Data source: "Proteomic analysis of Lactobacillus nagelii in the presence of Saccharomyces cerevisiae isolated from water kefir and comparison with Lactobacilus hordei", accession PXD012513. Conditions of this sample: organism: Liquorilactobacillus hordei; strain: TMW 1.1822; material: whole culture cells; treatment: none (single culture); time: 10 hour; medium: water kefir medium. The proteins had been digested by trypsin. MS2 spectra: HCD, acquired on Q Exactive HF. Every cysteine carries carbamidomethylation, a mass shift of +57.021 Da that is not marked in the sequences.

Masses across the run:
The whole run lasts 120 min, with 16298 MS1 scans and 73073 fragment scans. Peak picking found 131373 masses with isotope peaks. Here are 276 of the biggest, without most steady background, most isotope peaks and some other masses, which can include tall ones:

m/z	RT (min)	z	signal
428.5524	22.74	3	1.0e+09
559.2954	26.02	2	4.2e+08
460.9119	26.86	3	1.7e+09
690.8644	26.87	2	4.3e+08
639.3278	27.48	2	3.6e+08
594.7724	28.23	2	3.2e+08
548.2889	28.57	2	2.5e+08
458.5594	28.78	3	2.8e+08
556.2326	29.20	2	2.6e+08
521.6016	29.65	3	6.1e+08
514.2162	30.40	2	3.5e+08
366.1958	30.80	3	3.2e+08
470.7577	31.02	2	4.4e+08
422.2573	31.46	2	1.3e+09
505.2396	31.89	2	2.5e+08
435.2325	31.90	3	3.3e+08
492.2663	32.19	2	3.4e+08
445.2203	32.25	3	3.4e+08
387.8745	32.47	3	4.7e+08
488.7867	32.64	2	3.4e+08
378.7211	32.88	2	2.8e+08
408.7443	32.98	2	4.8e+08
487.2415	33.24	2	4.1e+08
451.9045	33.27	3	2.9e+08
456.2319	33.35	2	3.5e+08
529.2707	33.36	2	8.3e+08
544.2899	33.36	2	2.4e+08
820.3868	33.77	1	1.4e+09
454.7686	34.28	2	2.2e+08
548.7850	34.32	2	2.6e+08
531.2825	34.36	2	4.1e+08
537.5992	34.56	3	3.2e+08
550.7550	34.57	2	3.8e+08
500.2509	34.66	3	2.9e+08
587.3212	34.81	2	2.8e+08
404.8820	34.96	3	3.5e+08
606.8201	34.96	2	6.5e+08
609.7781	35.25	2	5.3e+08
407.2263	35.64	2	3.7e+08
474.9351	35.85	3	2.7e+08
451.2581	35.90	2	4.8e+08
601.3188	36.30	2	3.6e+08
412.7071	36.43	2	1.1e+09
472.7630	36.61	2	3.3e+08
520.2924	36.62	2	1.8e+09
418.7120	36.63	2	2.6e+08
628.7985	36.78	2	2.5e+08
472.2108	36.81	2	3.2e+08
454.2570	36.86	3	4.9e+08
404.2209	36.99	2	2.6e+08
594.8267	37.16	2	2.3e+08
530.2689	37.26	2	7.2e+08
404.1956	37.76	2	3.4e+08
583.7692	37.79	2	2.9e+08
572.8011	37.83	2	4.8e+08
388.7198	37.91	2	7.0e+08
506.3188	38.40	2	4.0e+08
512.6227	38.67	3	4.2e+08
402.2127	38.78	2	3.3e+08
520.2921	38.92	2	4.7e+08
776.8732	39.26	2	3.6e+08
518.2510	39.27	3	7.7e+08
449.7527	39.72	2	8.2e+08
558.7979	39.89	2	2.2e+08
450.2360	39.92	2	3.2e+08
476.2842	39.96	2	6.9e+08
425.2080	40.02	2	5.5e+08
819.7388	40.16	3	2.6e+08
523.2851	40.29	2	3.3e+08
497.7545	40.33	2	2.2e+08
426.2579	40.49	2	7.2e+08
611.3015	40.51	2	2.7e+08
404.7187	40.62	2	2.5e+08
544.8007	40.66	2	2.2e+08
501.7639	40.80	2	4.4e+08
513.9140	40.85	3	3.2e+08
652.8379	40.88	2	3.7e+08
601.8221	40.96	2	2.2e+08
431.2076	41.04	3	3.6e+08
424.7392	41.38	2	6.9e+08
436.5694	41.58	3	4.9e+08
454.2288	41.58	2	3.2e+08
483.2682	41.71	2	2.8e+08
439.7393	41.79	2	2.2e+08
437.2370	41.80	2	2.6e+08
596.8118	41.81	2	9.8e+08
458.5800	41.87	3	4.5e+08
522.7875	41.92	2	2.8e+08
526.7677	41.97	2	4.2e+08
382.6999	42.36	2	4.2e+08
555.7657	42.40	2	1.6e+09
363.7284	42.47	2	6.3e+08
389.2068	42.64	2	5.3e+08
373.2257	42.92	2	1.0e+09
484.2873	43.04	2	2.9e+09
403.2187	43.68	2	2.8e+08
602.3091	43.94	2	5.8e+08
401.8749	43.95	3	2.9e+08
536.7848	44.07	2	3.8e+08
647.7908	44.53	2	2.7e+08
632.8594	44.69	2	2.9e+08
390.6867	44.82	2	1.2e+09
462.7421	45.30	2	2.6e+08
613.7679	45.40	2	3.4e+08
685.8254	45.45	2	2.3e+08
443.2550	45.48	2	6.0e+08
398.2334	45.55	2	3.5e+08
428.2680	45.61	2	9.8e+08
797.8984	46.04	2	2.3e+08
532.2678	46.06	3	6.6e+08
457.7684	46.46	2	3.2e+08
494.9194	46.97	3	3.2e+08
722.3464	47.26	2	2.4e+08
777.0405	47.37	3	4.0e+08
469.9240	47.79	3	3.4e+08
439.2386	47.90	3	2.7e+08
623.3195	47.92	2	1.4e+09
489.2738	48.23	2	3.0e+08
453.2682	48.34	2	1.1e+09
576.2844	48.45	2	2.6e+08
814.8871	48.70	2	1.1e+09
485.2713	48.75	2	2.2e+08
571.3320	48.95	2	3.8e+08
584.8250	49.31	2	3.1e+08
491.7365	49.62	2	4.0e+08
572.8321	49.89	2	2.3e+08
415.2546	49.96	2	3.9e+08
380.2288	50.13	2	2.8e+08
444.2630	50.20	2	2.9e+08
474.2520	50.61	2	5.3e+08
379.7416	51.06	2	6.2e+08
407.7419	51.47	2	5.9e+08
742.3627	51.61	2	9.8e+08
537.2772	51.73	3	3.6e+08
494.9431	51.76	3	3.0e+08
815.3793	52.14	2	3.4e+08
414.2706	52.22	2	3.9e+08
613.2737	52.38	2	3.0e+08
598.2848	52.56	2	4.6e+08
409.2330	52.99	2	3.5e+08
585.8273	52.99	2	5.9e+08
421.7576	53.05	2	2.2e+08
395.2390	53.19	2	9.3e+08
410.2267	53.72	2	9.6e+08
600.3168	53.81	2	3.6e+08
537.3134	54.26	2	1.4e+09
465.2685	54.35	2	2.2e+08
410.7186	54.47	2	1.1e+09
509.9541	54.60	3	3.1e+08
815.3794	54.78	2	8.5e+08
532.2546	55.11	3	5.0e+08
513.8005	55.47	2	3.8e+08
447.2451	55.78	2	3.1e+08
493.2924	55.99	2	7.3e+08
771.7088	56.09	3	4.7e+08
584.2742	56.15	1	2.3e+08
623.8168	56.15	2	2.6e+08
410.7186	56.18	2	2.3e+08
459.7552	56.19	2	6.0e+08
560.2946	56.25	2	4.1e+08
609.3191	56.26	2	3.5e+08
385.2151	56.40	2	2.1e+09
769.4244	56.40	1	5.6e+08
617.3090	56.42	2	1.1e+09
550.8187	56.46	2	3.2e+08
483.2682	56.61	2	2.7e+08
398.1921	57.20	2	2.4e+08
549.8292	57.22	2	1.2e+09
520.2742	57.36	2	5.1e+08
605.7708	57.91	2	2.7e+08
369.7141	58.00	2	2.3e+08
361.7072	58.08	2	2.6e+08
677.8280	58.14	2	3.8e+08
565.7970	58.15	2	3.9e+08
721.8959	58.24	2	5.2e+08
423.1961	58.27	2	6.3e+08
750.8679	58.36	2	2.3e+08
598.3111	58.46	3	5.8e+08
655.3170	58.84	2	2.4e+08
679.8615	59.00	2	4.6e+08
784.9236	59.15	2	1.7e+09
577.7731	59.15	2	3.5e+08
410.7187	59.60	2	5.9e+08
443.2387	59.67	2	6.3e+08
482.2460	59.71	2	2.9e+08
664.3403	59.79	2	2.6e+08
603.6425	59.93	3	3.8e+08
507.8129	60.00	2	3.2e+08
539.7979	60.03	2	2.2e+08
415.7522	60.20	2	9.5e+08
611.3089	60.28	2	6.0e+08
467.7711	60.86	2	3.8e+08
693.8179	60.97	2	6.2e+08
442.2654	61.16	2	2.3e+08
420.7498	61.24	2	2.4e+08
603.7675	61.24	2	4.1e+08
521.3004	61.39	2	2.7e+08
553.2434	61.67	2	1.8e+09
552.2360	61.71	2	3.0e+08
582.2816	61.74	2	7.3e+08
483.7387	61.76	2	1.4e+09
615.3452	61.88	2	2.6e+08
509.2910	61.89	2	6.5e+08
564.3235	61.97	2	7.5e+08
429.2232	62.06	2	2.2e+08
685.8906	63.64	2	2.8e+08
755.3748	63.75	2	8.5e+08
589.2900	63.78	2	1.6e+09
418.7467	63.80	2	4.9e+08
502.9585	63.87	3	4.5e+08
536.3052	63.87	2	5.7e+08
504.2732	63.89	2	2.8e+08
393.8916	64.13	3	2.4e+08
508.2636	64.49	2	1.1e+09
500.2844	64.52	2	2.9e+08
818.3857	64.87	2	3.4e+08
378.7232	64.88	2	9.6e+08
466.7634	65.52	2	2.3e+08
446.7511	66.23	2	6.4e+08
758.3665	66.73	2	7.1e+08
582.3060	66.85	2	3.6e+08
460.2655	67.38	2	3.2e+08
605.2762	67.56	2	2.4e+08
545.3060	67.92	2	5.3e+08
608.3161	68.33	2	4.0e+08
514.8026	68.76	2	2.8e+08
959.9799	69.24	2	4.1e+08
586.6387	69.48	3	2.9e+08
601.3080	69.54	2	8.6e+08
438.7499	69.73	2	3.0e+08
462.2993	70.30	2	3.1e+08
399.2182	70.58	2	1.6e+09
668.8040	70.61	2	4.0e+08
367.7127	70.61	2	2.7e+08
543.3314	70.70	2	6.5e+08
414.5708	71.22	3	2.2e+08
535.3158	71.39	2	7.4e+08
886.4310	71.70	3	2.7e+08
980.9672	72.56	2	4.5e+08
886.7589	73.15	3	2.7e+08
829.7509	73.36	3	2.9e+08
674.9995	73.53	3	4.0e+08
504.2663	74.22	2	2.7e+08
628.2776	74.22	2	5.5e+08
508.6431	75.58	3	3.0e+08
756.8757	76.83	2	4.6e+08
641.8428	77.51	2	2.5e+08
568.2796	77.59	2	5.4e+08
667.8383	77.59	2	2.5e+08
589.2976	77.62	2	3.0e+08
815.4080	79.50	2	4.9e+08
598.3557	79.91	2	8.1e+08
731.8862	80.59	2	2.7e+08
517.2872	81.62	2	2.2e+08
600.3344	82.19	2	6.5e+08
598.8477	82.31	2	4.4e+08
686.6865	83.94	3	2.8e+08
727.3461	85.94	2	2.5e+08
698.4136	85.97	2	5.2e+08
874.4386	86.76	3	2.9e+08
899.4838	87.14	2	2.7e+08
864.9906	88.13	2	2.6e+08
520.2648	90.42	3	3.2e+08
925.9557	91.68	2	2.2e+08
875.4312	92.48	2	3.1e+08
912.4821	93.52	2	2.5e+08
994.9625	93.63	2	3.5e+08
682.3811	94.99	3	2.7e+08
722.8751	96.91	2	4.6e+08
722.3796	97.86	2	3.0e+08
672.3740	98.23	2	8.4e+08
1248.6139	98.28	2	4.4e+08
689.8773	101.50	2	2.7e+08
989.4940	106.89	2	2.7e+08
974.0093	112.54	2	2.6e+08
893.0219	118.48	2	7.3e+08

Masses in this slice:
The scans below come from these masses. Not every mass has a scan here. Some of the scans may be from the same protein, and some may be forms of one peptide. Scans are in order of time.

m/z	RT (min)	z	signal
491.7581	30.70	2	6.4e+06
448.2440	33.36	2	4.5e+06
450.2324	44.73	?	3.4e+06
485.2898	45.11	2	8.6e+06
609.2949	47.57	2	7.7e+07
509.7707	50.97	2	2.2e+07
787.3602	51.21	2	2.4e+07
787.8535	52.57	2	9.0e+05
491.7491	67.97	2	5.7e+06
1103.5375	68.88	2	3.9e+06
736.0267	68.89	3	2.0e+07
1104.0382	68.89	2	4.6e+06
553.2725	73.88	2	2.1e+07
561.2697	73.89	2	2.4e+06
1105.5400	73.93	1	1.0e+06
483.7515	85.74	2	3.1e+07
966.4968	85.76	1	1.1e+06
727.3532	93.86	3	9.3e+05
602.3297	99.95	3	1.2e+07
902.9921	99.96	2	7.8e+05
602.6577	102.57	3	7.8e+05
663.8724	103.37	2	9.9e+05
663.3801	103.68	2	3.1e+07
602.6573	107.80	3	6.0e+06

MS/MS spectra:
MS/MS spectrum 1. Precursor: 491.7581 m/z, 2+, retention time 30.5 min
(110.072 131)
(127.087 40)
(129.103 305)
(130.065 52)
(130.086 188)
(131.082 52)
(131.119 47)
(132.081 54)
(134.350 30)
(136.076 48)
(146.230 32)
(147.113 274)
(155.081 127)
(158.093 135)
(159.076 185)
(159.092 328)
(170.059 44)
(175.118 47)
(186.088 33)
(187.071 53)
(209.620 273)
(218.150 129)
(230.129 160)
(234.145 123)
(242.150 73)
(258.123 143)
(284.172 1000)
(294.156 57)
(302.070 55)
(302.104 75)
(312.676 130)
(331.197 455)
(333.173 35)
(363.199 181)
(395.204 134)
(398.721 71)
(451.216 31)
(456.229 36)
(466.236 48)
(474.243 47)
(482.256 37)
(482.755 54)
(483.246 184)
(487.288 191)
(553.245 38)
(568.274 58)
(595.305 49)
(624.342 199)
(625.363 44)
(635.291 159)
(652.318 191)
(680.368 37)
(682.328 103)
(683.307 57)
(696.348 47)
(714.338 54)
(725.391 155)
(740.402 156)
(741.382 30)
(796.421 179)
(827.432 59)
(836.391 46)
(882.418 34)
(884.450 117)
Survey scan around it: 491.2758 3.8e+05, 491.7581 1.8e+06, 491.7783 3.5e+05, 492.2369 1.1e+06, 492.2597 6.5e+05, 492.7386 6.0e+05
Top candidate: WATHGVPSK, 0.99
Source protein: Glutamine--fructose-6-phosphate aminotransferase [isomerizing] (glmS, A0A3S6QRI9, Liquorilactobacillus hordei)
Peaks accounted for: 110.072 -> H immonium; 129.103 -> y1-H2O; 130.086 -> y1-NH3; 147.113 -> y1; 159.092 -> W immonium; 230.129 -> a2; 234.145 -> y2; 258.123 -> b2; 294.156 -> internal HGV; 312.676 -> y6²⁺; 331.197 -> y3; 363.199 -> y7²⁺; 395.204 -> internal THGV; 398.721 -> y8²⁺; 482.755 -> precursor-H2O²⁺; 483.246 -> precursor-NH3²⁺; 487.288 -> y5; 553.245 -> b5; 624.342 -> y6; 652.318 -> b6; 725.391 -> y7; 796.421 -> y8; 836.391 -> b8

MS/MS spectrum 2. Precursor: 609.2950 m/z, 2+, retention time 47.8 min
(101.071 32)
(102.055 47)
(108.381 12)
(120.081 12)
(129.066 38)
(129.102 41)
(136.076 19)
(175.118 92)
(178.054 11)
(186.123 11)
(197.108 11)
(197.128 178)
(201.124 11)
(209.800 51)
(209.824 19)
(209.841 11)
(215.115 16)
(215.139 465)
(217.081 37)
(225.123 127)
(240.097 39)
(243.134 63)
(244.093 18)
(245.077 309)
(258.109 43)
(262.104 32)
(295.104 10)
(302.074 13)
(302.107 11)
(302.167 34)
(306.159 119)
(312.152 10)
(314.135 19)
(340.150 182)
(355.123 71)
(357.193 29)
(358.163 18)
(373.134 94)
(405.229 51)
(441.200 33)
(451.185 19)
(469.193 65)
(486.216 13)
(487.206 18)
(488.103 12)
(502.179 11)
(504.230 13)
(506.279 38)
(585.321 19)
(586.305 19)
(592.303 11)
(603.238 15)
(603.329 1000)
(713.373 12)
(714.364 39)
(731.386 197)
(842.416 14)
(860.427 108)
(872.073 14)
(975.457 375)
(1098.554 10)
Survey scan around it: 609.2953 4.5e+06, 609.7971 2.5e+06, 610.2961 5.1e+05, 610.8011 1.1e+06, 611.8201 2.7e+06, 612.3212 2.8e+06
Top candidate: EIDEQPTVMR, 0.99
Source protein: Glutamine--fructose-6-phosphate aminotransferase [isomerizing] (glmS, A0A3S6QRI9, Liquorilactobacillus hordei)
Peaks accounted for: 101.071 -> Q immonium; 102.055 -> a1; 175.118 -> y1; 201.124 -> internal TV; 215.139 -> a2; 217.081 -> internal DE-CO; 225.123 -> b2-H2O; 240.097 -> internal EQ-H2O; 243.134 -> b2; 245.077 -> internal DE; 258.109 -> internal EQ; 302.167 -> y5²⁺; 306.159 -> y2; 340.150 -> b3-H2O; 355.123 -> internal DEQ-H2O; 357.193 -> y6-H2O²⁺; 358.163 -> b3; 373.134 -> internal DEQ; 405.229 -> y3; 469.193 -> b4-H2O; 487.206 -> b4; 506.279 -> y4; 585.321 -> y5-H2O; 586.305 -> y5-NH3; 603.329 -> y5; 713.373 -> y6-H2O; 714.364 -> y6-NH3; 731.386 -> y6; 842.416 -> y7-H2O; 860.427 -> y7; 975.457 -> y8

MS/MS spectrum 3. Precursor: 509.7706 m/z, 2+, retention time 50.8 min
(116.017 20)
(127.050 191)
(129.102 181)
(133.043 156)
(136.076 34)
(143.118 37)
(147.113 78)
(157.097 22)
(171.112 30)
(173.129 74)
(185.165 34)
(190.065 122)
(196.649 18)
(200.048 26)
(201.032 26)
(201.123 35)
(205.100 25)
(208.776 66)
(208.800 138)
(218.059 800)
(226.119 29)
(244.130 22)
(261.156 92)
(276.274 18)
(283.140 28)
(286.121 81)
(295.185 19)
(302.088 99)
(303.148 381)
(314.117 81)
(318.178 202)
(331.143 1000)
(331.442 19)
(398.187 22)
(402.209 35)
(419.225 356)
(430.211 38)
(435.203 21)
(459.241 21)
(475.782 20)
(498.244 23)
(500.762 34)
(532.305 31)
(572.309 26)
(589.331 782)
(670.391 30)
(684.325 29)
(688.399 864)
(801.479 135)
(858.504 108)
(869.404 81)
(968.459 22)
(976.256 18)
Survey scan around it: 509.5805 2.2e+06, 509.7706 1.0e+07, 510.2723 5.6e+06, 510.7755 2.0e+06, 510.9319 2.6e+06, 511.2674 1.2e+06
Top candidate: CGIVGITGNK, 0.99
Source protein: Glutamine--fructose-6-phosphate aminotransferase [isomerizing] (glmS, A0A3S6QRI9, Liquorilactobacillus hordei)
Peaks accounted for: 129.102 -> y1-H2O; 133.043 -> a1; 143.118 -> internal GI-CO; 147.113 -> y1; 157.097 -> internal VG; 171.112 -> internal GI; 190.065 -> a2; 200.048 -> b2-H2O; 218.059 -> b2; 244.130 -> y2-NH3; 261.156 -> y2; 303.148 -> a3; 318.178 -> y3; 331.143 -> b3; 419.225 -> y4; 430.211 -> b4; 500.762 -> precursor-H2O²⁺; 532.305 -> y5; 572.309 -> y6-NH3; 589.331 -> y6; 670.391 -> y7-H2O; 688.399 -> y7; 801.479 -> y8; 858.504 -> y9

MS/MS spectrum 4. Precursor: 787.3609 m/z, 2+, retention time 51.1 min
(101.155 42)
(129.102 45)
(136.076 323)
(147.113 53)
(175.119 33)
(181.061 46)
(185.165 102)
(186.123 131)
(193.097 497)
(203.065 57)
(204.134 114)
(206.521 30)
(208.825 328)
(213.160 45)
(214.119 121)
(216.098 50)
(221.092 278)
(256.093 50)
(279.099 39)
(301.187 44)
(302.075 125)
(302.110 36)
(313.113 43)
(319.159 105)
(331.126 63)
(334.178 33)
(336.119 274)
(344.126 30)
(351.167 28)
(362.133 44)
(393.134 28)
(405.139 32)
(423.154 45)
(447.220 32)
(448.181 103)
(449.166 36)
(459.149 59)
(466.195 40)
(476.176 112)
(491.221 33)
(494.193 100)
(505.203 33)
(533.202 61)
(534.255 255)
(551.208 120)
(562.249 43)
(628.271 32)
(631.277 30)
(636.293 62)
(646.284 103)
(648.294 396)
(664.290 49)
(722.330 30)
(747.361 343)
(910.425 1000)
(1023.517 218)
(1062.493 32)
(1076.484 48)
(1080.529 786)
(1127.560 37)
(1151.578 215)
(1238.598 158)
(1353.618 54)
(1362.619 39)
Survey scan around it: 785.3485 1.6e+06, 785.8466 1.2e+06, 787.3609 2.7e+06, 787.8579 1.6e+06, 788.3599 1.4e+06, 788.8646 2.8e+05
Top candidate: GYDSAGIYVNSQDGK, 0.99
Source protein: Glutamine--fructose-6-phosphate aminotransferase [isomerizing] (glmS, A0A3S6QRI9, Liquorilactobacillus hordei)
Peaks accounted for: 129.102 -> y1-H2O; 136.076 -> Y immonium; 147.113 -> y1; 186.123 -> y2-H2O; 193.097 -> a2; 203.065 -> internal DS; 204.134 -> y2; 214.119 -> internal VN; 216.098 -> internal SQ; 221.092 -> b2; 279.099 -> internal YD; 313.113 -> internal SQD-H2O; 319.159 -> y3; 331.126 -> internal SQD; 334.178 -> internal GIY; 336.119 -> b3; 405.139 -> b4-H2O; 423.154 -> b4; 447.220 -> y4; 466.195 -> a5; 476.176 -> b5-H2O; 494.193 -> b5; 533.202 -> b6-H2O; 534.255 -> y5; 551.208 -> b6; 636.293 -> a7; 646.284 -> b7-H2O; 648.294 -> y6; 664.290 -> b7; 747.361 -> y7; 910.425 -> y8; 1023.517 -> y9; 1080.529 -> y10; 1151.578 -> y11; 1238.598 -> y12; 1353.618 -> y13

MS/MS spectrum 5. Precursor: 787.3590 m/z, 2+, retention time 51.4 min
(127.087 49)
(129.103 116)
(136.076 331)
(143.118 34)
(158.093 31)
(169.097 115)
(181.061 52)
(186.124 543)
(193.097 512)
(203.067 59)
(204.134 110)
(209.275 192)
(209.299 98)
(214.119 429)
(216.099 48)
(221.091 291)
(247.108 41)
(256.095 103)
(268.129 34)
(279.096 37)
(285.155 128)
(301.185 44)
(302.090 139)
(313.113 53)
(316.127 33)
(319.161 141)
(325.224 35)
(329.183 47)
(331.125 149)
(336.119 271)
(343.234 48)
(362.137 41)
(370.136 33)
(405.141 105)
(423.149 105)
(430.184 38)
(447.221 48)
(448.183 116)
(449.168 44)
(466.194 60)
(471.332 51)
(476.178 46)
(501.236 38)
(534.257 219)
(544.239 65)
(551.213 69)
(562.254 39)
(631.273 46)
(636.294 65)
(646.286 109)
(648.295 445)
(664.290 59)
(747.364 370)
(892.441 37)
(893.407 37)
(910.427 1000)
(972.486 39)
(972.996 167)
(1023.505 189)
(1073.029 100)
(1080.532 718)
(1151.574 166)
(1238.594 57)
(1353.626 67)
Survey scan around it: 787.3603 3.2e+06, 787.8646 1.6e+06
Same precursor as scan 4 and at about the same time. Shared peaks include scan 4's y6, y7, y8, y9, y10, y11, y12 and y13.
Top candidate: GYDSAGIYVNSQDGK, 0.99
Source protein: Glutamine--fructose-6-phosphate aminotransferase [isomerizing] (glmS, A0A3S6QRI9, Liquorilactobacillus hordei)
Peaks accounted for: 129.103 -> y1-H2O; 136.076 -> Y immonium; 186.124 -> y2-H2O; 193.097 -> a2; 203.067 -> internal DS; 204.134 -> y2; 214.119 -> internal VN; 216.099 -> internal SQ; 221.091 -> b2; 279.096 -> internal YD; 313.113 -> internal SQD-H2O; 319.161 -> y3; 329.183 -> internal SAGI; 331.125 -> internal SQD; 336.119 -> b3; 405.141 -> b4-H2O; 423.149 -> b4; 447.221 -> y4; 476.178 -> b5-H2O; 534.257 -> y5; 551.213 -> b6; 631.273 -> y6-NH3; 636.294 -> a7; 646.286 -> b7-H2O; 648.295 -> y6; 664.290 -> b7; 747.364 -> y7; 893.407 -> y8-NH3; 910.427 -> y8; 1023.505 -> y9; 1080.532 -> y10; 1151.574 -> y11; 1238.594 -> y12; 1353.626 -> y13

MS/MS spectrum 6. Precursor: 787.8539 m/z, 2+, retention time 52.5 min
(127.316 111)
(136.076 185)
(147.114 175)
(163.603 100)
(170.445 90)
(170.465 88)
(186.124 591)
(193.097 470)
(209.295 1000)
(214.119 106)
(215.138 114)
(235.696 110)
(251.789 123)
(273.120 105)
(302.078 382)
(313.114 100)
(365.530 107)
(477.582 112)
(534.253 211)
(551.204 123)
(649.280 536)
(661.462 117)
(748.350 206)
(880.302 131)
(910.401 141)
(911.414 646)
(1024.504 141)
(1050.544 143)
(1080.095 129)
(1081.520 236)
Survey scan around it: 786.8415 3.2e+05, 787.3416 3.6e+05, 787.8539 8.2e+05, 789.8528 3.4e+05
Relative to scan 4, this peptide measures about 0.99 Da heavier. Recurring here: that scan's y1 and y5. Shifted by that mass: scan 4's y6 to 649.280, y7 to 748.350, y8 to 911.414, y9 to 1024.504, y10 to 1081.520.
Top candidate: GYDSAGIYVN[Deamidated]SQDGK, 0.98
Source protein: Glutamine--fructose-6-phosphate aminotransferase [isomerizing] (glmS, A0A3S6QRI9, Liquorilactobacillus hordei)
Peaks accounted for: 136.076 -> Y immonium; 147.114 -> y1; 186.124 -> y2-H2O; 193.097 -> a2; 534.253 -> y5; 649.280 -> y6; 748.350 -> y7; 911.414 -> y8; 1024.504 -> y9; 1081.520 -> y10

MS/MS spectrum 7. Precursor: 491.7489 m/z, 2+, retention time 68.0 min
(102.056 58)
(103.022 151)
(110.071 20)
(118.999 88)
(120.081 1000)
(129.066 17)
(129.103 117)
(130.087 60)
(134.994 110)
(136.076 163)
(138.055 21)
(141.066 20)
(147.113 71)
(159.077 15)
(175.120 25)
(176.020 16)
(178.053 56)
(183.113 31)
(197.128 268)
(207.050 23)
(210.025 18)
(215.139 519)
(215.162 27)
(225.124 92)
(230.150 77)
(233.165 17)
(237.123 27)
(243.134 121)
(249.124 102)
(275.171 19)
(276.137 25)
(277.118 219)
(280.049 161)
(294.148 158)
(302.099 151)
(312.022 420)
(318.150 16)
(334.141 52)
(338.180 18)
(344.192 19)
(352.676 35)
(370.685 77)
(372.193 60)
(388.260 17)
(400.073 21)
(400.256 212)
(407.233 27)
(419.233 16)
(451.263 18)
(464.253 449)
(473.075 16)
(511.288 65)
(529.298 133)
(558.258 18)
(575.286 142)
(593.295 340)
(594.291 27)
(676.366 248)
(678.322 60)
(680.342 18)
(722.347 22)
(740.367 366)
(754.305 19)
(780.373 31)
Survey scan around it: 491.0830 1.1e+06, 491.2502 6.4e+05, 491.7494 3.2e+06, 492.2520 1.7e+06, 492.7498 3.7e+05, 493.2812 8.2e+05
Top candidate: ELFEGLM[Oxidation]K, 0.99
Source protein: Glutamine--fructose-6-phosphate aminotransferase [isomerizing] (glmS, A0A3S6QRI9, Liquorilactobacillus hordei)
Peaks accounted for: 102.056 -> a1; 120.081 -> F immonium; 129.103 -> y1-H2O; 130.087 -> y1-NH3; 147.113 -> y1; 215.139 -> a2; 225.124 -> b2-H2O; 230.150 -> y2-CH4SO; 243.134 -> b2; 276.137 -> y2-H2O; 277.118 -> y2-NH3; 294.148 -> y2; 318.150 -> internal GLM[Oxidation]; 334.141 -> internal FEG; 370.685 -> y6²⁺; 372.193 -> b3-H2O; 400.256 -> y4-CH4SO; 407.233 -> y3; 464.253 -> y4; 529.298 -> y5-CH4SO; 558.258 -> b5-H2O; 575.286 -> y5-H2O; 593.295 -> y5; 676.366 -> y6-CH4SO; 722.347 -> y6-H2O; 740.367 -> y6

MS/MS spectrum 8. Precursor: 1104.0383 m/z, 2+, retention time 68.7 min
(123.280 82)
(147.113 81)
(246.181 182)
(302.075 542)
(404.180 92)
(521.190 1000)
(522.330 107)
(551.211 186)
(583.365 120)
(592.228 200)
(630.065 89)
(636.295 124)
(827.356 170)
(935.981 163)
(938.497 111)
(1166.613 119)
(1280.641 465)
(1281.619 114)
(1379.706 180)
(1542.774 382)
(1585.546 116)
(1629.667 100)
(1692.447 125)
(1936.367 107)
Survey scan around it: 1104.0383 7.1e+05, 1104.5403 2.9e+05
Top candidate: GYDSAGIYVNSQDGKEYLVK picked at isotope +1, 0.90
Source protein: Glutamine--fructose-6-phosphate aminotransferase [isomerizing] (glmS, A0A3S6QRI9, Liquorilactobacillus hordei)
Peaks accounted for: 147.113 -> y1; 246.181 -> y2; 522.330 -> y4; 551.211 -> b6; 827.356 -> b8; 935.981 -> y17²⁺; 1166.613 -> y10; 1280.641 -> y11; 1379.706 -> y12; 1542.774 -> y13

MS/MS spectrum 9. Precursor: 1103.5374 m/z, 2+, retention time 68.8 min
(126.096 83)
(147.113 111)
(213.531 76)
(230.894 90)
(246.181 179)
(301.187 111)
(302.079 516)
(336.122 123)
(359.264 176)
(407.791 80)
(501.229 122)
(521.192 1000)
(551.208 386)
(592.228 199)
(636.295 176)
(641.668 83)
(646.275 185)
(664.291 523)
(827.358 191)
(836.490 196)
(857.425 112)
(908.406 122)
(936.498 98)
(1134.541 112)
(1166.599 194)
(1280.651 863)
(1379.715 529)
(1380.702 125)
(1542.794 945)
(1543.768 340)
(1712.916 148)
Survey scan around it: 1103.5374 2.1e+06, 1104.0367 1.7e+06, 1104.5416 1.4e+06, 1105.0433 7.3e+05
Relative to scan 4, the neutral mass is about 632.35 Da heavier. Recurring here: that scan's b3, b6, b7 and y1. Shifted by that mass: that scan's y2 to 836.490 (y7 here), y5 to 1166.599 (y10 here), y6 to 1280.651 (y11 here), y7 to 1379.715 (y12 here), y8 to 1542.794 (y13 here).
Top candidate: GYDSAGIYVNSQDGKEYLVK, 0.99
Source protein: Glutamine--fructose-6-phosphate aminotransferase [isomerizing] (glmS, A0A3S6QRI9, Liquorilactobacillus hordei)
Peaks accounted for: 147.113 -> y1; 246.181 -> y2; 336.122 -> b3; 359.264 -> y3; 551.208 -> b6; 636.295 -> a7; 646.275 -> b7-H2O; 664.291 -> b7; 827.358 -> b8; 836.490 -> y7; 908.406 -> b9-H2O; 1166.599 -> y10; 1280.651 -> y11; 1379.715 -> y12; 1542.794 -> y13; 1712.916 -> y15

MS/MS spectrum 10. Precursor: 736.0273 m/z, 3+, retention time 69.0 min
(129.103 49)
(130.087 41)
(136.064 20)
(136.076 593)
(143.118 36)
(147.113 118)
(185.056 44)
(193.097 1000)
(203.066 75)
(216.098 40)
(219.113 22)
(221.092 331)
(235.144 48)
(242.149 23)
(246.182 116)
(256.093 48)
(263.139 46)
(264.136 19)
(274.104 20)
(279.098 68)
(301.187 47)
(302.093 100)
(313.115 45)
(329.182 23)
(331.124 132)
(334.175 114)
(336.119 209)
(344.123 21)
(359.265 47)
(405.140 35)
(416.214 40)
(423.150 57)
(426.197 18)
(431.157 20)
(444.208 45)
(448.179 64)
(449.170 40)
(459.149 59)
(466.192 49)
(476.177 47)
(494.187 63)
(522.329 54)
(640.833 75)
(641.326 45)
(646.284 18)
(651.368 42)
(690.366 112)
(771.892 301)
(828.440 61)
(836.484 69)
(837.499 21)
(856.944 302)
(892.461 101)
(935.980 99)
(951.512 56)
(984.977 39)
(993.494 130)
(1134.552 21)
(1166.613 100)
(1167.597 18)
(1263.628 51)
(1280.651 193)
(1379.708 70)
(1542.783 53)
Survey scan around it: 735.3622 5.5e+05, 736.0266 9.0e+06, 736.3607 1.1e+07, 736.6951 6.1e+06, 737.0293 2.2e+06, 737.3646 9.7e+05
The same neutral mass as scan 9, at another charge and at about the same time. Recurring here: that scan's y1, y2, y3, y7, y10, y11, y12 and y13.
Top candidate: GYDSAGIYVNSQDGKEYLVK, 0.99
Source protein: Glutamine--fructose-6-phosphate aminotransferase [isomerizing] (glmS, A0A3S6QRI9, Liquorilactobacillus hordei)
Peaks accounted for: 129.103 -> y1-H2O; 130.087 -> y1-NH3; 136.076 -> Y immonium; 147.113 -> y1; 185.056 -> internal DS-H2O; 193.097 -> a2; 203.066 -> internal DS; 216.098 -> internal SQ; 221.092 -> b2; 235.144 -> internal YV-CO; 242.149 -> internal AGI; 246.182 -> y2; 256.093 -> internal DSA-H2O; 263.139 -> internal YV; 274.104 -> internal DSA; 279.098 -> internal YD; 313.115 -> internal SQD-H2O; 329.182 -> internal SAGI; 331.124 -> internal SQD; 334.175 -> internal GIY; 336.119 -> b3; 359.265 -> y3; 405.140 -> b4-H2O; 423.150 -> b4; 466.192 -> a5; 476.177 -> b5-H2O; 494.187 -> b5; 522.329 -> y4; 640.833 -> y11²⁺; 646.284 -> b7-H2O; 651.368 -> y5; 690.366 -> y12²⁺; 771.892 -> y13²⁺; 828.440 -> y14²⁺; 836.484 -> y7; 856.944 -> y15²⁺; 892.461 -> y16²⁺; 935.980 -> y17²⁺; 951.512 -> y8; 984.977 -> y18-NH3²⁺; 993.494 -> y18²⁺; 1166.613 -> y10; 1263.628 -> y11-NH3; 1280.651 -> y11; 1379.708 -> y12; 1542.783 -> y13

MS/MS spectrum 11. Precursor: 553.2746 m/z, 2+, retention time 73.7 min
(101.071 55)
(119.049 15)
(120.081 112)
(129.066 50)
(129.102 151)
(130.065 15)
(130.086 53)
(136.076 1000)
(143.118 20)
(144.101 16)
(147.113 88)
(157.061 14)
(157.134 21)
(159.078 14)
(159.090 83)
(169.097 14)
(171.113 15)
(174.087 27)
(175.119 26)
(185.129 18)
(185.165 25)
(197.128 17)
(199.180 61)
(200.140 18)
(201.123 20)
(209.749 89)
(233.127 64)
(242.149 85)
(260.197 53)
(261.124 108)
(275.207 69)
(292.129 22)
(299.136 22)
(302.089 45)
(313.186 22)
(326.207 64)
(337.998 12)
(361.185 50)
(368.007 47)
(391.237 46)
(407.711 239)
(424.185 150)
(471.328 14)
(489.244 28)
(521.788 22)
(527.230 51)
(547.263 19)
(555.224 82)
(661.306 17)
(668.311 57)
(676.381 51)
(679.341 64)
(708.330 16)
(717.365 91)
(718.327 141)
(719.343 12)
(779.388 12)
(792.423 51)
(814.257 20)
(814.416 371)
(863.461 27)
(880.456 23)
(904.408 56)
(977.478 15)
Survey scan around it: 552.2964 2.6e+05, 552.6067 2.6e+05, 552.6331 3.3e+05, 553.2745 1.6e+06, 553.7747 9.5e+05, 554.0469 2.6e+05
Top candidate: GAYPYYMLK, 0.99
Source protein: Glutamine--fructose-6-phosphate aminotransferase [isomerizing] (glmS, A0A3S6QRI9, Liquorilactobacillus hordei)
Peaks accounted for: 101.071 -> a2; 129.066 -> b2; 129.102 -> y1-H2O; 130.086 -> y1-NH3; 136.076 -> Y immonium; 147.113 -> y1; 233.127 -> internal YP-CO; 260.197 -> y2; 261.124 -> internal YP; 292.129 -> b3; 391.237 -> y3; 407.711 -> y6²⁺; 424.185 -> internal YPY; 489.244 -> y7²⁺; 555.224 -> internal PYYM; 668.311 -> internal PYYML; 717.365 -> y5; 814.416 -> y6; 977.478 -> y7

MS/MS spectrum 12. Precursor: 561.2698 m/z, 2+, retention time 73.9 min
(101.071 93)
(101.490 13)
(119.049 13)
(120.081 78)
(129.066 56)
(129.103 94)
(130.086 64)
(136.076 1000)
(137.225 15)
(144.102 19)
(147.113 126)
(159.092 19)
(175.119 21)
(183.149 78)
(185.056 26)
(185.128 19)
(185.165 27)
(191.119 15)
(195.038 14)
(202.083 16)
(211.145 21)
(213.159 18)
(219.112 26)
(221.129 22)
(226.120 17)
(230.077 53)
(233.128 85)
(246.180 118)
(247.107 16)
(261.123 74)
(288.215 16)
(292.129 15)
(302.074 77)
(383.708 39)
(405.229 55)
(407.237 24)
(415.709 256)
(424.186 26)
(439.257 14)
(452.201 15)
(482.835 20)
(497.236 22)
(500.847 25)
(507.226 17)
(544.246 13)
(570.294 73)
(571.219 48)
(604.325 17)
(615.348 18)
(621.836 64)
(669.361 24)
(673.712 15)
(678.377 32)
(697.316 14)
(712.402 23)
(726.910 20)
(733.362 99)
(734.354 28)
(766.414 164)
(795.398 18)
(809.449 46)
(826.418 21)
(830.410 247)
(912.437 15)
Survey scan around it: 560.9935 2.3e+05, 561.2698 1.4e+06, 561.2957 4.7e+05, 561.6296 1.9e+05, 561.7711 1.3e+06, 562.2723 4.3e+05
Relative to scan 11, this peptide measures about 15.99 Da heavier. The peaks in common include scan 11's b2, b3 and y1. Shifted by that mass, divided by the ion's charge: scan 11's y3 to 407.237, y5 to 733.362, y6 to 830.410, y6²⁺ to 415.709, y7²⁺ to 497.236.
Top candidate: GAYPYYM[Oxidation]LK, 0.99
Source protein: Glutamine--fructose-6-phosphate aminotransferase [isomerizing] (glmS, A0A3S6QRI9, Liquorilactobacillus hordei)
Peaks accounted for: 101.071 -> a2; 129.066 -> b2; 129.103 -> y1-H2O; 130.086 -> y1-NH3; 136.076 -> Y immonium; 147.113 -> y1; 233.128 -> internal YP-CO; 261.123 -> internal YP; 292.129 -> b3; 383.708 -> y6-CH4SO²⁺; 407.237 -> y3; 415.709 -> y6²⁺; 424.186 -> internal YPY; 497.236 -> y7²⁺; 570.294 -> y4; 571.219 -> internal PYYM[Oxidation]; 669.361 -> y5-CH4SO; 733.362 -> y5; 766.414 -> y6-CH4SO; 830.410 -> y6

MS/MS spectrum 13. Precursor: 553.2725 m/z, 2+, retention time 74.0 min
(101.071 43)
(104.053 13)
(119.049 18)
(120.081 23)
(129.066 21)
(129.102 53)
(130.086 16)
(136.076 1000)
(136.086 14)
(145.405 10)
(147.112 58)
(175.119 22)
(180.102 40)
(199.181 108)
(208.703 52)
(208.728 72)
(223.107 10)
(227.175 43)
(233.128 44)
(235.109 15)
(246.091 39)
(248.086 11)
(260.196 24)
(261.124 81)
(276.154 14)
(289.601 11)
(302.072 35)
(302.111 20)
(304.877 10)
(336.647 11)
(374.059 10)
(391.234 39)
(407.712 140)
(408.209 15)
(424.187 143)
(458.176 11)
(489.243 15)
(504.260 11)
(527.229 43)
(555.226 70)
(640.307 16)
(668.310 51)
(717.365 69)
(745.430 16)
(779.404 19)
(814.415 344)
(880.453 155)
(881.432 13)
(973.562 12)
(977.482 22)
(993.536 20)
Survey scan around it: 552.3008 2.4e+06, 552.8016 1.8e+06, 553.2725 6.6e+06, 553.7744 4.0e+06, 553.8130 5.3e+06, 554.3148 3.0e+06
Same precursor as scan 11 and at about the same time. The peaks in common include scan 11's y1, y2, y3, y5, y6, y6²⁺, y7 and y7²⁺.
Top candidate: GAYPYYMLK, 0.99
Source protein: Glutamine--fructose-6-phosphate aminotransferase [isomerizing] (glmS, A0A3S6QRI9, Liquorilactobacillus hordei)
Peaks accounted for: 101.071 -> a2; 104.053 -> M immonium; 129.066 -> b2; 129.102 -> y1-H2O; 130.086 -> y1-NH3; 136.076 -> Y immonium; 147.112 -> y1; 233.128 -> internal YP-CO; 235.109 -> internal AY; 260.196 -> y2; 261.124 -> internal YP; 391.234 -> y3; 407.712 -> y6²⁺; 424.187 -> internal YPY; 458.176 -> internal YYM; 489.243 -> y7²⁺; 555.226 -> internal PYYM; 668.310 -> internal PYYML; 717.365 -> y5; 814.415 -> y6; 977.482 -> y7

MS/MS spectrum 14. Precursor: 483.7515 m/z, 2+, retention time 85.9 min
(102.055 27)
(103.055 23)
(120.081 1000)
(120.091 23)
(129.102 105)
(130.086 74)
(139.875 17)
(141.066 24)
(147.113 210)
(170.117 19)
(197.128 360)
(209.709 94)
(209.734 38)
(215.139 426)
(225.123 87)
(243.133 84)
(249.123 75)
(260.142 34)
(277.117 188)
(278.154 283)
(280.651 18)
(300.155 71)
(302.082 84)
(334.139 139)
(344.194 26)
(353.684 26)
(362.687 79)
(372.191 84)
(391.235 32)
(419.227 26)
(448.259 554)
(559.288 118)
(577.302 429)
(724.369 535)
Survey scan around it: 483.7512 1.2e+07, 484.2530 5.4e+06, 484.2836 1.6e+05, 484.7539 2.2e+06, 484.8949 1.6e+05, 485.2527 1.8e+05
Relative to scan 7, the neutral mass is about 15.99 Da lighter. Shared peaks include scan 7's b2 and y1. Shifted by that mass: scan 7's y2 to 278.154, y3 to 391.235, y4 to 448.259, y5 to 577.302, y6 to 724.369.
Top candidate: ELFEGLMK, 0.99
Source protein: Glutamine--fructose-6-phosphate aminotransferase [isomerizing] (glmS, A0A3S6QRI9, Liquorilactobacillus hordei)
Peaks accounted for: 102.055 -> a1; 120.081 -> F immonium; 129.102 -> y1-H2O; 130.086 -> y1-NH3; 147.113 -> y1; 215.139 -> a2; 225.123 -> b2-H2O; 243.133 -> b2; 249.123 -> internal FE-CO; 260.142 -> y2-H2O; 277.117 -> internal FE; 278.154 -> y2; 300.155 -> internal EGL; 334.139 -> internal FEG; 353.684 -> y6-H2O²⁺; 362.687 -> y6²⁺; 372.191 -> b3-H2O; 391.235 -> y3; 419.227 -> y7²⁺; 448.259 -> y4; 559.288 -> y5-H2O; 577.302 -> y5; 724.369 -> y6

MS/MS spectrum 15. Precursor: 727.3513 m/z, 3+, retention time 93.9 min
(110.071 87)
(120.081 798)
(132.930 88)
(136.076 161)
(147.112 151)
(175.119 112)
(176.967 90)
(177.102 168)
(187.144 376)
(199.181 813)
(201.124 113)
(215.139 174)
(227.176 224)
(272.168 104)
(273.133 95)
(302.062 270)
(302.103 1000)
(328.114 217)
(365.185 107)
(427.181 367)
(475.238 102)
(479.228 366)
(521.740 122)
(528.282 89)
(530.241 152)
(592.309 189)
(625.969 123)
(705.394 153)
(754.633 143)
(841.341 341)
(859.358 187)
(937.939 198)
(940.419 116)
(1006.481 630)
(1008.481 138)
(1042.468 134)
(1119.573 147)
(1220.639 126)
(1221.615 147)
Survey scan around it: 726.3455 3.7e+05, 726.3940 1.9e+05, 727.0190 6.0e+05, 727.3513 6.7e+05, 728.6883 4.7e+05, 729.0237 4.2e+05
Top candidate: HYIADDGSVTIDDALLNSMK picked at isotope +2, 0.90
Source protein: Glutamine--fructose-6-phosphate aminotransferase [isomerizing] (glmS, A0A3S6QRI9, Liquorilactobacillus hordei)
Peaks accounted for: 110.071 -> H immonium; 136.076 -> Y immonium; 147.112 -> y1; 273.133 -> a2; 365.185 -> y3; 479.228 -> y4; 530.241 -> b10²⁺; 592.309 -> y5; 705.394 -> y6; 841.341 -> b8-H2O; 859.358 -> b8; 940.419 -> b9-H2O; 1006.481 -> y9; 1119.573 -> y10

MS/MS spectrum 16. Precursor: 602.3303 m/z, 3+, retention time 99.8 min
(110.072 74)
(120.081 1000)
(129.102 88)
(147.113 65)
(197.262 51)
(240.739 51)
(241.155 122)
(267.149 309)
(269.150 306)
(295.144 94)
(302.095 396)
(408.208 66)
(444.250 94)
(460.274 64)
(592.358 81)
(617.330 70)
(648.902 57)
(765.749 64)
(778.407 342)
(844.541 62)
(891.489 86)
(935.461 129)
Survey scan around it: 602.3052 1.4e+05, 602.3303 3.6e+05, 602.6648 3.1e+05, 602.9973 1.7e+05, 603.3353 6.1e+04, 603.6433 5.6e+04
Top candidate: FFLVHNGVIGNFAELK, 0.90
Source protein: Glutamine--fructose-6-phosphate aminotransferase [isomerizing] (glmS, A0A3S6QRI9, Liquorilactobacillus hordei)
Peaks accounted for: 110.072 -> H immonium; 120.081 -> F immonium; 129.102 -> y1-H2O; 147.113 -> y1; 267.149 -> a2; 295.144 -> b2; 408.208 -> b7²⁺; 460.274 -> y4; 778.407 -> y7; 891.489 -> y8

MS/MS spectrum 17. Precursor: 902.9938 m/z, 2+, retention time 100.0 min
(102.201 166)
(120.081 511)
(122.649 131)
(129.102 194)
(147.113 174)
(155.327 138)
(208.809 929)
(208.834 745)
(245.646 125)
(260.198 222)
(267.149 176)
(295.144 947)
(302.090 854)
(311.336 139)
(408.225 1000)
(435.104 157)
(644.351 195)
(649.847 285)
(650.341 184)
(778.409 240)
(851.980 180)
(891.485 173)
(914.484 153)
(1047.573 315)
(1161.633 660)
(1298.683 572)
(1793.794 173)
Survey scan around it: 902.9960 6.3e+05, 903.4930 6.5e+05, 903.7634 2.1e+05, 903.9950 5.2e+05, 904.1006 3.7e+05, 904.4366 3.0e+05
Same neutral mass as scan 16, at another charge and at about the same time. Shared peaks include that scan's b2, y1, y7 and y8.
Top candidate: FFLVHNGVIGNFAELK, 0.99
Source protein: Glutamine--fructose-6-phosphate aminotransferase [isomerizing] (glmS, A0A3S6QRI9, Liquorilactobacillus hordei)
Peaks accounted for: 120.081 -> F immonium; 129.102 -> y1-H2O; 147.113 -> y1; 260.198 -> y2; 267.149 -> a2; 295.144 -> b2; 408.225 -> b3; 644.351 -> b5; 649.847 -> y12²⁺; 778.409 -> y7; 891.485 -> y8; 914.484 -> b8; 1047.573 -> y10; 1161.633 -> y11; 1298.683 -> y12

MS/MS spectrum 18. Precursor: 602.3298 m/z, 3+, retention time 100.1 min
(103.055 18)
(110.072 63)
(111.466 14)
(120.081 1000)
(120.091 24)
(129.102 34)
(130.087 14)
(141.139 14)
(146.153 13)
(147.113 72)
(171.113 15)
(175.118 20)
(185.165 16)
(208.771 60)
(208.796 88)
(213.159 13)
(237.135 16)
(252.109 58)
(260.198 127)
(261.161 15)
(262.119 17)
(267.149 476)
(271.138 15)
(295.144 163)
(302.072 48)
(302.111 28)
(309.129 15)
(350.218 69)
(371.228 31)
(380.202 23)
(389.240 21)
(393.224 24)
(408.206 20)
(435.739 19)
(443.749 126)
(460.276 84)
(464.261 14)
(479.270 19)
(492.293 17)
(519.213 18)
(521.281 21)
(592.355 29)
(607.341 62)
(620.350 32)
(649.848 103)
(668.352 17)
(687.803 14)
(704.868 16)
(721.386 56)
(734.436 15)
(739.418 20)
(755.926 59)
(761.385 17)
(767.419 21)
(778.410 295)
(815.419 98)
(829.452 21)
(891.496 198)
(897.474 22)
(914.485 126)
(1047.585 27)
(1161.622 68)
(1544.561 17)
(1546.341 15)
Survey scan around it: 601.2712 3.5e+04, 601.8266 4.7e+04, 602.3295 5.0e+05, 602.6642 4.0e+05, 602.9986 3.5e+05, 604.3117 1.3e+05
Same precursor as scan 16 and at about the same time. The peaks in common include scan 16's b2, b7²⁺, y1, y4, y7 and y8.
Top candidate: FFLVHNGVIGNFAELK, 0.99
Source protein: Glutamine--fructose-6-phosphate aminotransferase [isomerizing] (glmS, A0A3S6QRI9, Liquorilactobacillus hordei)
Peaks accounted for: 110.072 -> H immonium; 120.081 -> F immonium; 129.102 -> y1-H2O; 130.087 -> y1-NH3; 147.113 -> y1; 171.113 -> internal IG; 185.165 -> internal LV-CO; 213.159 -> internal LV; 237.135 -> internal VH; 252.109 -> internal HN; 260.198 -> y2; 261.161 -> internal FL; 262.119 -> internal NF; 267.149 -> a2; 271.138 -> internal NGV; 295.144 -> b2; 309.129 -> internal HNG; 350.218 -> internal LVH; 371.228 -> y3-H2O; 389.240 -> y3; 408.206 -> b7²⁺; 460.276 -> y4; 464.261 -> internal LVHN; 607.341 -> y5; 649.848 -> y12²⁺; 721.386 -> y6; 755.926 -> y14²⁺; 761.385 -> y7-NH3; 778.410 -> y7; 815.419 -> b7; 829.452 -> y15²⁺; 891.496 -> y8; 897.474 -> b8-NH3; 914.485 -> b8; 1047.585 -> y10; 1161.622 -> y11

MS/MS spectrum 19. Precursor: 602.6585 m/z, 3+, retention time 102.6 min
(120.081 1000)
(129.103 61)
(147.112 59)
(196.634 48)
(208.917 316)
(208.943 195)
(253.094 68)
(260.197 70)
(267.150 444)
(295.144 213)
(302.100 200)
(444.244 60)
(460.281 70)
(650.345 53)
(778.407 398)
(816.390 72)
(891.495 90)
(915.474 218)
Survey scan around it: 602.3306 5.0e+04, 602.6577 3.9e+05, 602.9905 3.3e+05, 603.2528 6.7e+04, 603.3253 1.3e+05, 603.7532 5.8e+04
Compared with scan 17, this peptide measures about 0.98 Da heavier. Recurring here: that scan's b2, y1, y2, y7 and y8. Moved by the same mass, divided by the ion's charge: that scan's b8 to 915.474, y12²⁺ to 650.345.
Top candidate: FFLVHN[Deamidated]GVIGNFAELK, 0.95
Source protein: Glutamine--fructose-6-phosphate aminotransferase [isomerizing] (glmS, A0A3S6QRI9, Liquorilactobacillus hordei)
Peaks accounted for: 120.081 -> F immonium; 129.103 -> y1-H2O; 147.112 -> y1; 253.094 -> internal HN[Deamidated]; 260.197 -> y2; 267.150 -> a2; 295.144 -> b2; 460.281 -> y4; 650.345 -> y12²⁺; 778.407 -> y7; 816.390 -> b7; 891.495 -> y8; 915.474 -> b8

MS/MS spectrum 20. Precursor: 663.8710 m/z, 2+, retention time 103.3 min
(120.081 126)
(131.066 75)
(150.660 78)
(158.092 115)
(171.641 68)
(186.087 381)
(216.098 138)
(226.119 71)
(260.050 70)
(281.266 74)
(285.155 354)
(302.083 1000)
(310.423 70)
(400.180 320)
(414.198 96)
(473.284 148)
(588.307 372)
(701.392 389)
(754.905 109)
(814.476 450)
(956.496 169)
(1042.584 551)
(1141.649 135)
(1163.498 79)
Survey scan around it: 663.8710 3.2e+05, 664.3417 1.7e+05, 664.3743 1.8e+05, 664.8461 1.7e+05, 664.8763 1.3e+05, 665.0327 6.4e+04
Top candidate: NAVDILLN[Deamidated]GLQR, 0.99
Source protein: Glutamine--fructose-6-phosphate aminotransferase [isomerizing] (glmS, A0A3S6QRI9, Liquorilactobacillus hordei)
Peaks accounted for: 158.092 -> a2; 186.087 -> b2; 285.155 -> b3; 400.180 -> b4; 414.198 -> internal N[Deamidated]GLQ; 473.284 -> y4; 588.307 -> y5; 701.392 -> y6; 814.476 -> y7; 1042.584 -> y9; 1141.649 -> y10

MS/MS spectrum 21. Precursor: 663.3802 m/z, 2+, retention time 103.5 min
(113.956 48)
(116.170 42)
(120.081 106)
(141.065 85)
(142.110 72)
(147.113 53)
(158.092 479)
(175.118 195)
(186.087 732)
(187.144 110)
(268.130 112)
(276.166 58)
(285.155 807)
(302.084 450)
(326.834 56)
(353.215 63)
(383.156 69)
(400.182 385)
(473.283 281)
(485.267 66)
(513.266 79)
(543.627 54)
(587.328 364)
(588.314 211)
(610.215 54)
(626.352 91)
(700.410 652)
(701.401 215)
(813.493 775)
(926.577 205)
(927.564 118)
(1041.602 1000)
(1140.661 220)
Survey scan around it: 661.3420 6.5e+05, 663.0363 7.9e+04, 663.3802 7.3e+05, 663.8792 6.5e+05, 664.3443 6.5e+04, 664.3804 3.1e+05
Relative to scan 20, the neutral mass is about 0.98 Da lighter. Recurring here: that scan's b2, b3, b4 and y4. Shifted by that mass: scan 20's y5 to 587.328, y6 to 700.410, y7 to 813.493, y9 to 1041.602, y10 to 1140.661.
Top candidate: NAVDILLNGLQR, 0.99
Source protein: Glutamine--fructose-6-phosphate aminotransferase [isomerizing] (glmS, A0A3S6QRI9, Liquorilactobacillus hordei)
Peaks accounted for: 158.092 -> a2; 175.118 -> y1; 186.087 -> b2; 268.130 -> b3-NH3; 285.155 -> b3; 383.156 -> b4-NH3; 400.182 -> b4; 473.283 -> y4; 513.266 -> b5; 587.328 -> y5; 626.352 -> b6; 700.410 -> y6; 813.493 -> y7; 926.577 -> y8; 1041.602 -> y9; 1140.661 -> y10

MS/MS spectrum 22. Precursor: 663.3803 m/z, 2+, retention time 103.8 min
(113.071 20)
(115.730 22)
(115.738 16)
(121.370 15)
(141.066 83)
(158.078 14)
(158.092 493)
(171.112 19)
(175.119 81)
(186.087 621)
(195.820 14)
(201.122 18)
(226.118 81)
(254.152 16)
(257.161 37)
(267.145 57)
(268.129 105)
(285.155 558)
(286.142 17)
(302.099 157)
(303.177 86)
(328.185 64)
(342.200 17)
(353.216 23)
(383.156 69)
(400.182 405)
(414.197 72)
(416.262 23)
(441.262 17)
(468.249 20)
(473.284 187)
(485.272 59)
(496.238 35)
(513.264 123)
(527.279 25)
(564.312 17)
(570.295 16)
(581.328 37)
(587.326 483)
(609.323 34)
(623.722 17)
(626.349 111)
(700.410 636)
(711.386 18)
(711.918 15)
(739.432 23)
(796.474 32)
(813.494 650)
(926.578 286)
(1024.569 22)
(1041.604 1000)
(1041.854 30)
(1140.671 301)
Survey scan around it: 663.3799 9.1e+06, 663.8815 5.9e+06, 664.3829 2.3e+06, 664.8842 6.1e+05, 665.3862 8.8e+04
The same precursor as scan 21 and at about the same time. Shared peaks include scan 21's y1, y4, y5, y6, y7, y8, y9 and y10.
Top candidate: NAVDILLNGLQR, 0.99
Source protein: Glutamine--fructose-6-phosphate aminotransferase [isomerizing] (glmS, A0A3S6QRI9, Liquorilactobacillus hordei)
Peaks accounted for: 158.092 -> a2; 171.112 -> internal AV; 175.119 -> y1; 186.087 -> b2; 257.161 -> a3; 267.145 -> b3-H2O; 268.129 -> b3-NH3; 285.155 -> b3; 286.142 -> internal AVD; 303.177 -> y2; 328.185 -> internal VDI; 342.200 -> internal DIL; 383.156 -> b4-NH3; 400.182 -> b4; 416.262 -> y3; 473.284 -> y4; 485.272 -> a5; 496.238 -> b5-NH3; 513.264 -> b5; 570.295 -> y5-NH3; 587.326 -> y5; 609.323 -> b6-NH3; 626.349 -> b6; 700.410 -> y6; 739.432 -> b7; 796.474 -> y7-NH3; 813.494 -> y7; 926.578 -> y8; 1024.569 -> y9-NH3; 1041.604 -> y9; 1140.671 -> y10

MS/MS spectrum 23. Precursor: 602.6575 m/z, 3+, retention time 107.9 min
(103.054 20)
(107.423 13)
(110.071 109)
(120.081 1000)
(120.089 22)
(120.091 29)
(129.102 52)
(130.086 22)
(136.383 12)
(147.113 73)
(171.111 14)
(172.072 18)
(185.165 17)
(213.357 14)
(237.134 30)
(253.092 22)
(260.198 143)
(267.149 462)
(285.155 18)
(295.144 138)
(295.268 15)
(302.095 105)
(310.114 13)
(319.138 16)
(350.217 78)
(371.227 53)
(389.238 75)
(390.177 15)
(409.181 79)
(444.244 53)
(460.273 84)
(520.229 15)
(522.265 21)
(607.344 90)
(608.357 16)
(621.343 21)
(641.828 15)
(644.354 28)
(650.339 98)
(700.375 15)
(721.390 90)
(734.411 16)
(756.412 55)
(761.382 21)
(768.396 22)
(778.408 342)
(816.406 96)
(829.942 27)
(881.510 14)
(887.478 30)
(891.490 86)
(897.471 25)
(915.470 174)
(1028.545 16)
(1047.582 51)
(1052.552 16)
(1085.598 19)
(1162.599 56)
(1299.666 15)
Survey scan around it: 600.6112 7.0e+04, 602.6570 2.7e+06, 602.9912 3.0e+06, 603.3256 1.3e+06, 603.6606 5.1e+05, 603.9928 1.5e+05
Same precursor as scan 19, but 5 min later. Recurring here: that scan's b7, b8, y1, y2, y4, y7, y8 and y12²⁺.
Top candidate: FFLVHN[Deamidated]GVIGNFAELK, 0.99
Source protein: Glutamine--fructose-6-phosphate aminotransferase [isomerizing] (glmS, A0A3S6QRI9, Liquorilactobacillus hordei)
Peaks accounted for: 110.071 -> H immonium; 120.081 -> F immonium; 129.102 -> y1-H2O; 130.086 -> y1-NH3; 147.113 -> y1; 171.111 -> internal IG; 172.072 -> internal GN; 237.134 -> internal VH; 253.092 -> internal HN[Deamidated]; 260.198 -> y2; 267.149 -> a2; 285.155 -> internal IGN; 295.144 -> b2; 310.114 -> internal HN[Deamidated]G; 319.138 -> internal GNF; 350.217 -> internal LVH; 371.227 -> y3-H2O; 389.238 -> y3; 390.177 -> internal GNFA; 409.181 -> internal VHN[Deamidated]G; 460.273 -> y4; 607.344 -> y5; 641.828 -> y12-NH3²⁺; 644.354 -> b5; 650.339 -> y12²⁺; 721.390 -> y6; 756.412 -> y14²⁺; 761.382 -> y7-NH3; 778.408 -> y7; 816.406 -> b7; 829.942 -> y15²⁺; 887.478 -> a8; 891.490 -> y8; 897.471 -> b8-H2O; 915.470 -> b8; 1028.545 -> b9; 1047.582 -> y10; 1162.599 -> y11; 1299.666 -> y12

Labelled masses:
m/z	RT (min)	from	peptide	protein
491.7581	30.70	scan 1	WATHGVPSK	glmS
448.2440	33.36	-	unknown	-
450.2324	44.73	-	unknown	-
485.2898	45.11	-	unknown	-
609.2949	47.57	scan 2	EIDEQPTVMR	glmS
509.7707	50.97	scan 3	CGIVGITGNK	glmS
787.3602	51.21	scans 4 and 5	GYDSAGIYVNSQDGK	glmS
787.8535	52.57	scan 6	GYDSAGIYVN[Deamidated]SQDGK	glmS
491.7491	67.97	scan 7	ELFEGLM[Oxidation]K	glmS
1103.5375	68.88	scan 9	GYDSAGIYVNSQDGKEYLVK	glmS
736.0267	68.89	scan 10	GYDSAGIYVNSQDGKEYLVK	glmS
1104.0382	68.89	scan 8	GYDSAGIYVNSQDGKEYLVK picked at isotope +1	glmS
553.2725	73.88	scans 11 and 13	GAYPYYMLK	glmS
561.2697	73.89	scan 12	GAYPYYM[Oxidation]LK	glmS
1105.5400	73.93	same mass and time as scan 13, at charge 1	GAYPYYMLK	glmS
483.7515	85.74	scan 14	ELFEGLMK	glmS
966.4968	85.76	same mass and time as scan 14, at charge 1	ELFEGLMK	glmS
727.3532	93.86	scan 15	HYIADDGSVTIDDALLNSMK picked at isotope +2	glmS
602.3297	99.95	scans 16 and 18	FFLVHNGVIGNFAELK	glmS
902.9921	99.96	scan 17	FFLVHNGVIGNFAELK	glmS
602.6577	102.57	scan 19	FFLVHN[Deamidated]GVIGNFAELK	glmS
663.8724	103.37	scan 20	NAVDILLN[Deamidated]GLQR	glmS
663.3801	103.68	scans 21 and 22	NAVDILLNGLQR	glmS
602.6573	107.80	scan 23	FFLVHN[Deamidated]GVIGNFAELK	glmS

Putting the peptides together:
- Scans 1, 2, 3, 4, 5, 6, 7, 8, 9, 10, 11, 12, 13, 14, 15, 16, 17, 18, 19, 20, 21, 22 and 23: 10 peptides of Glutamine--fructose-6-phosphate aminotransferase [isomerizing] (glmS, A0A3S6QRI9, Liquorilactobacillus hordei). These scans cover residues 2-23, 28-47, 74-82, 95-110, 250-268, 273-292 and 314-321 of its 606 residues.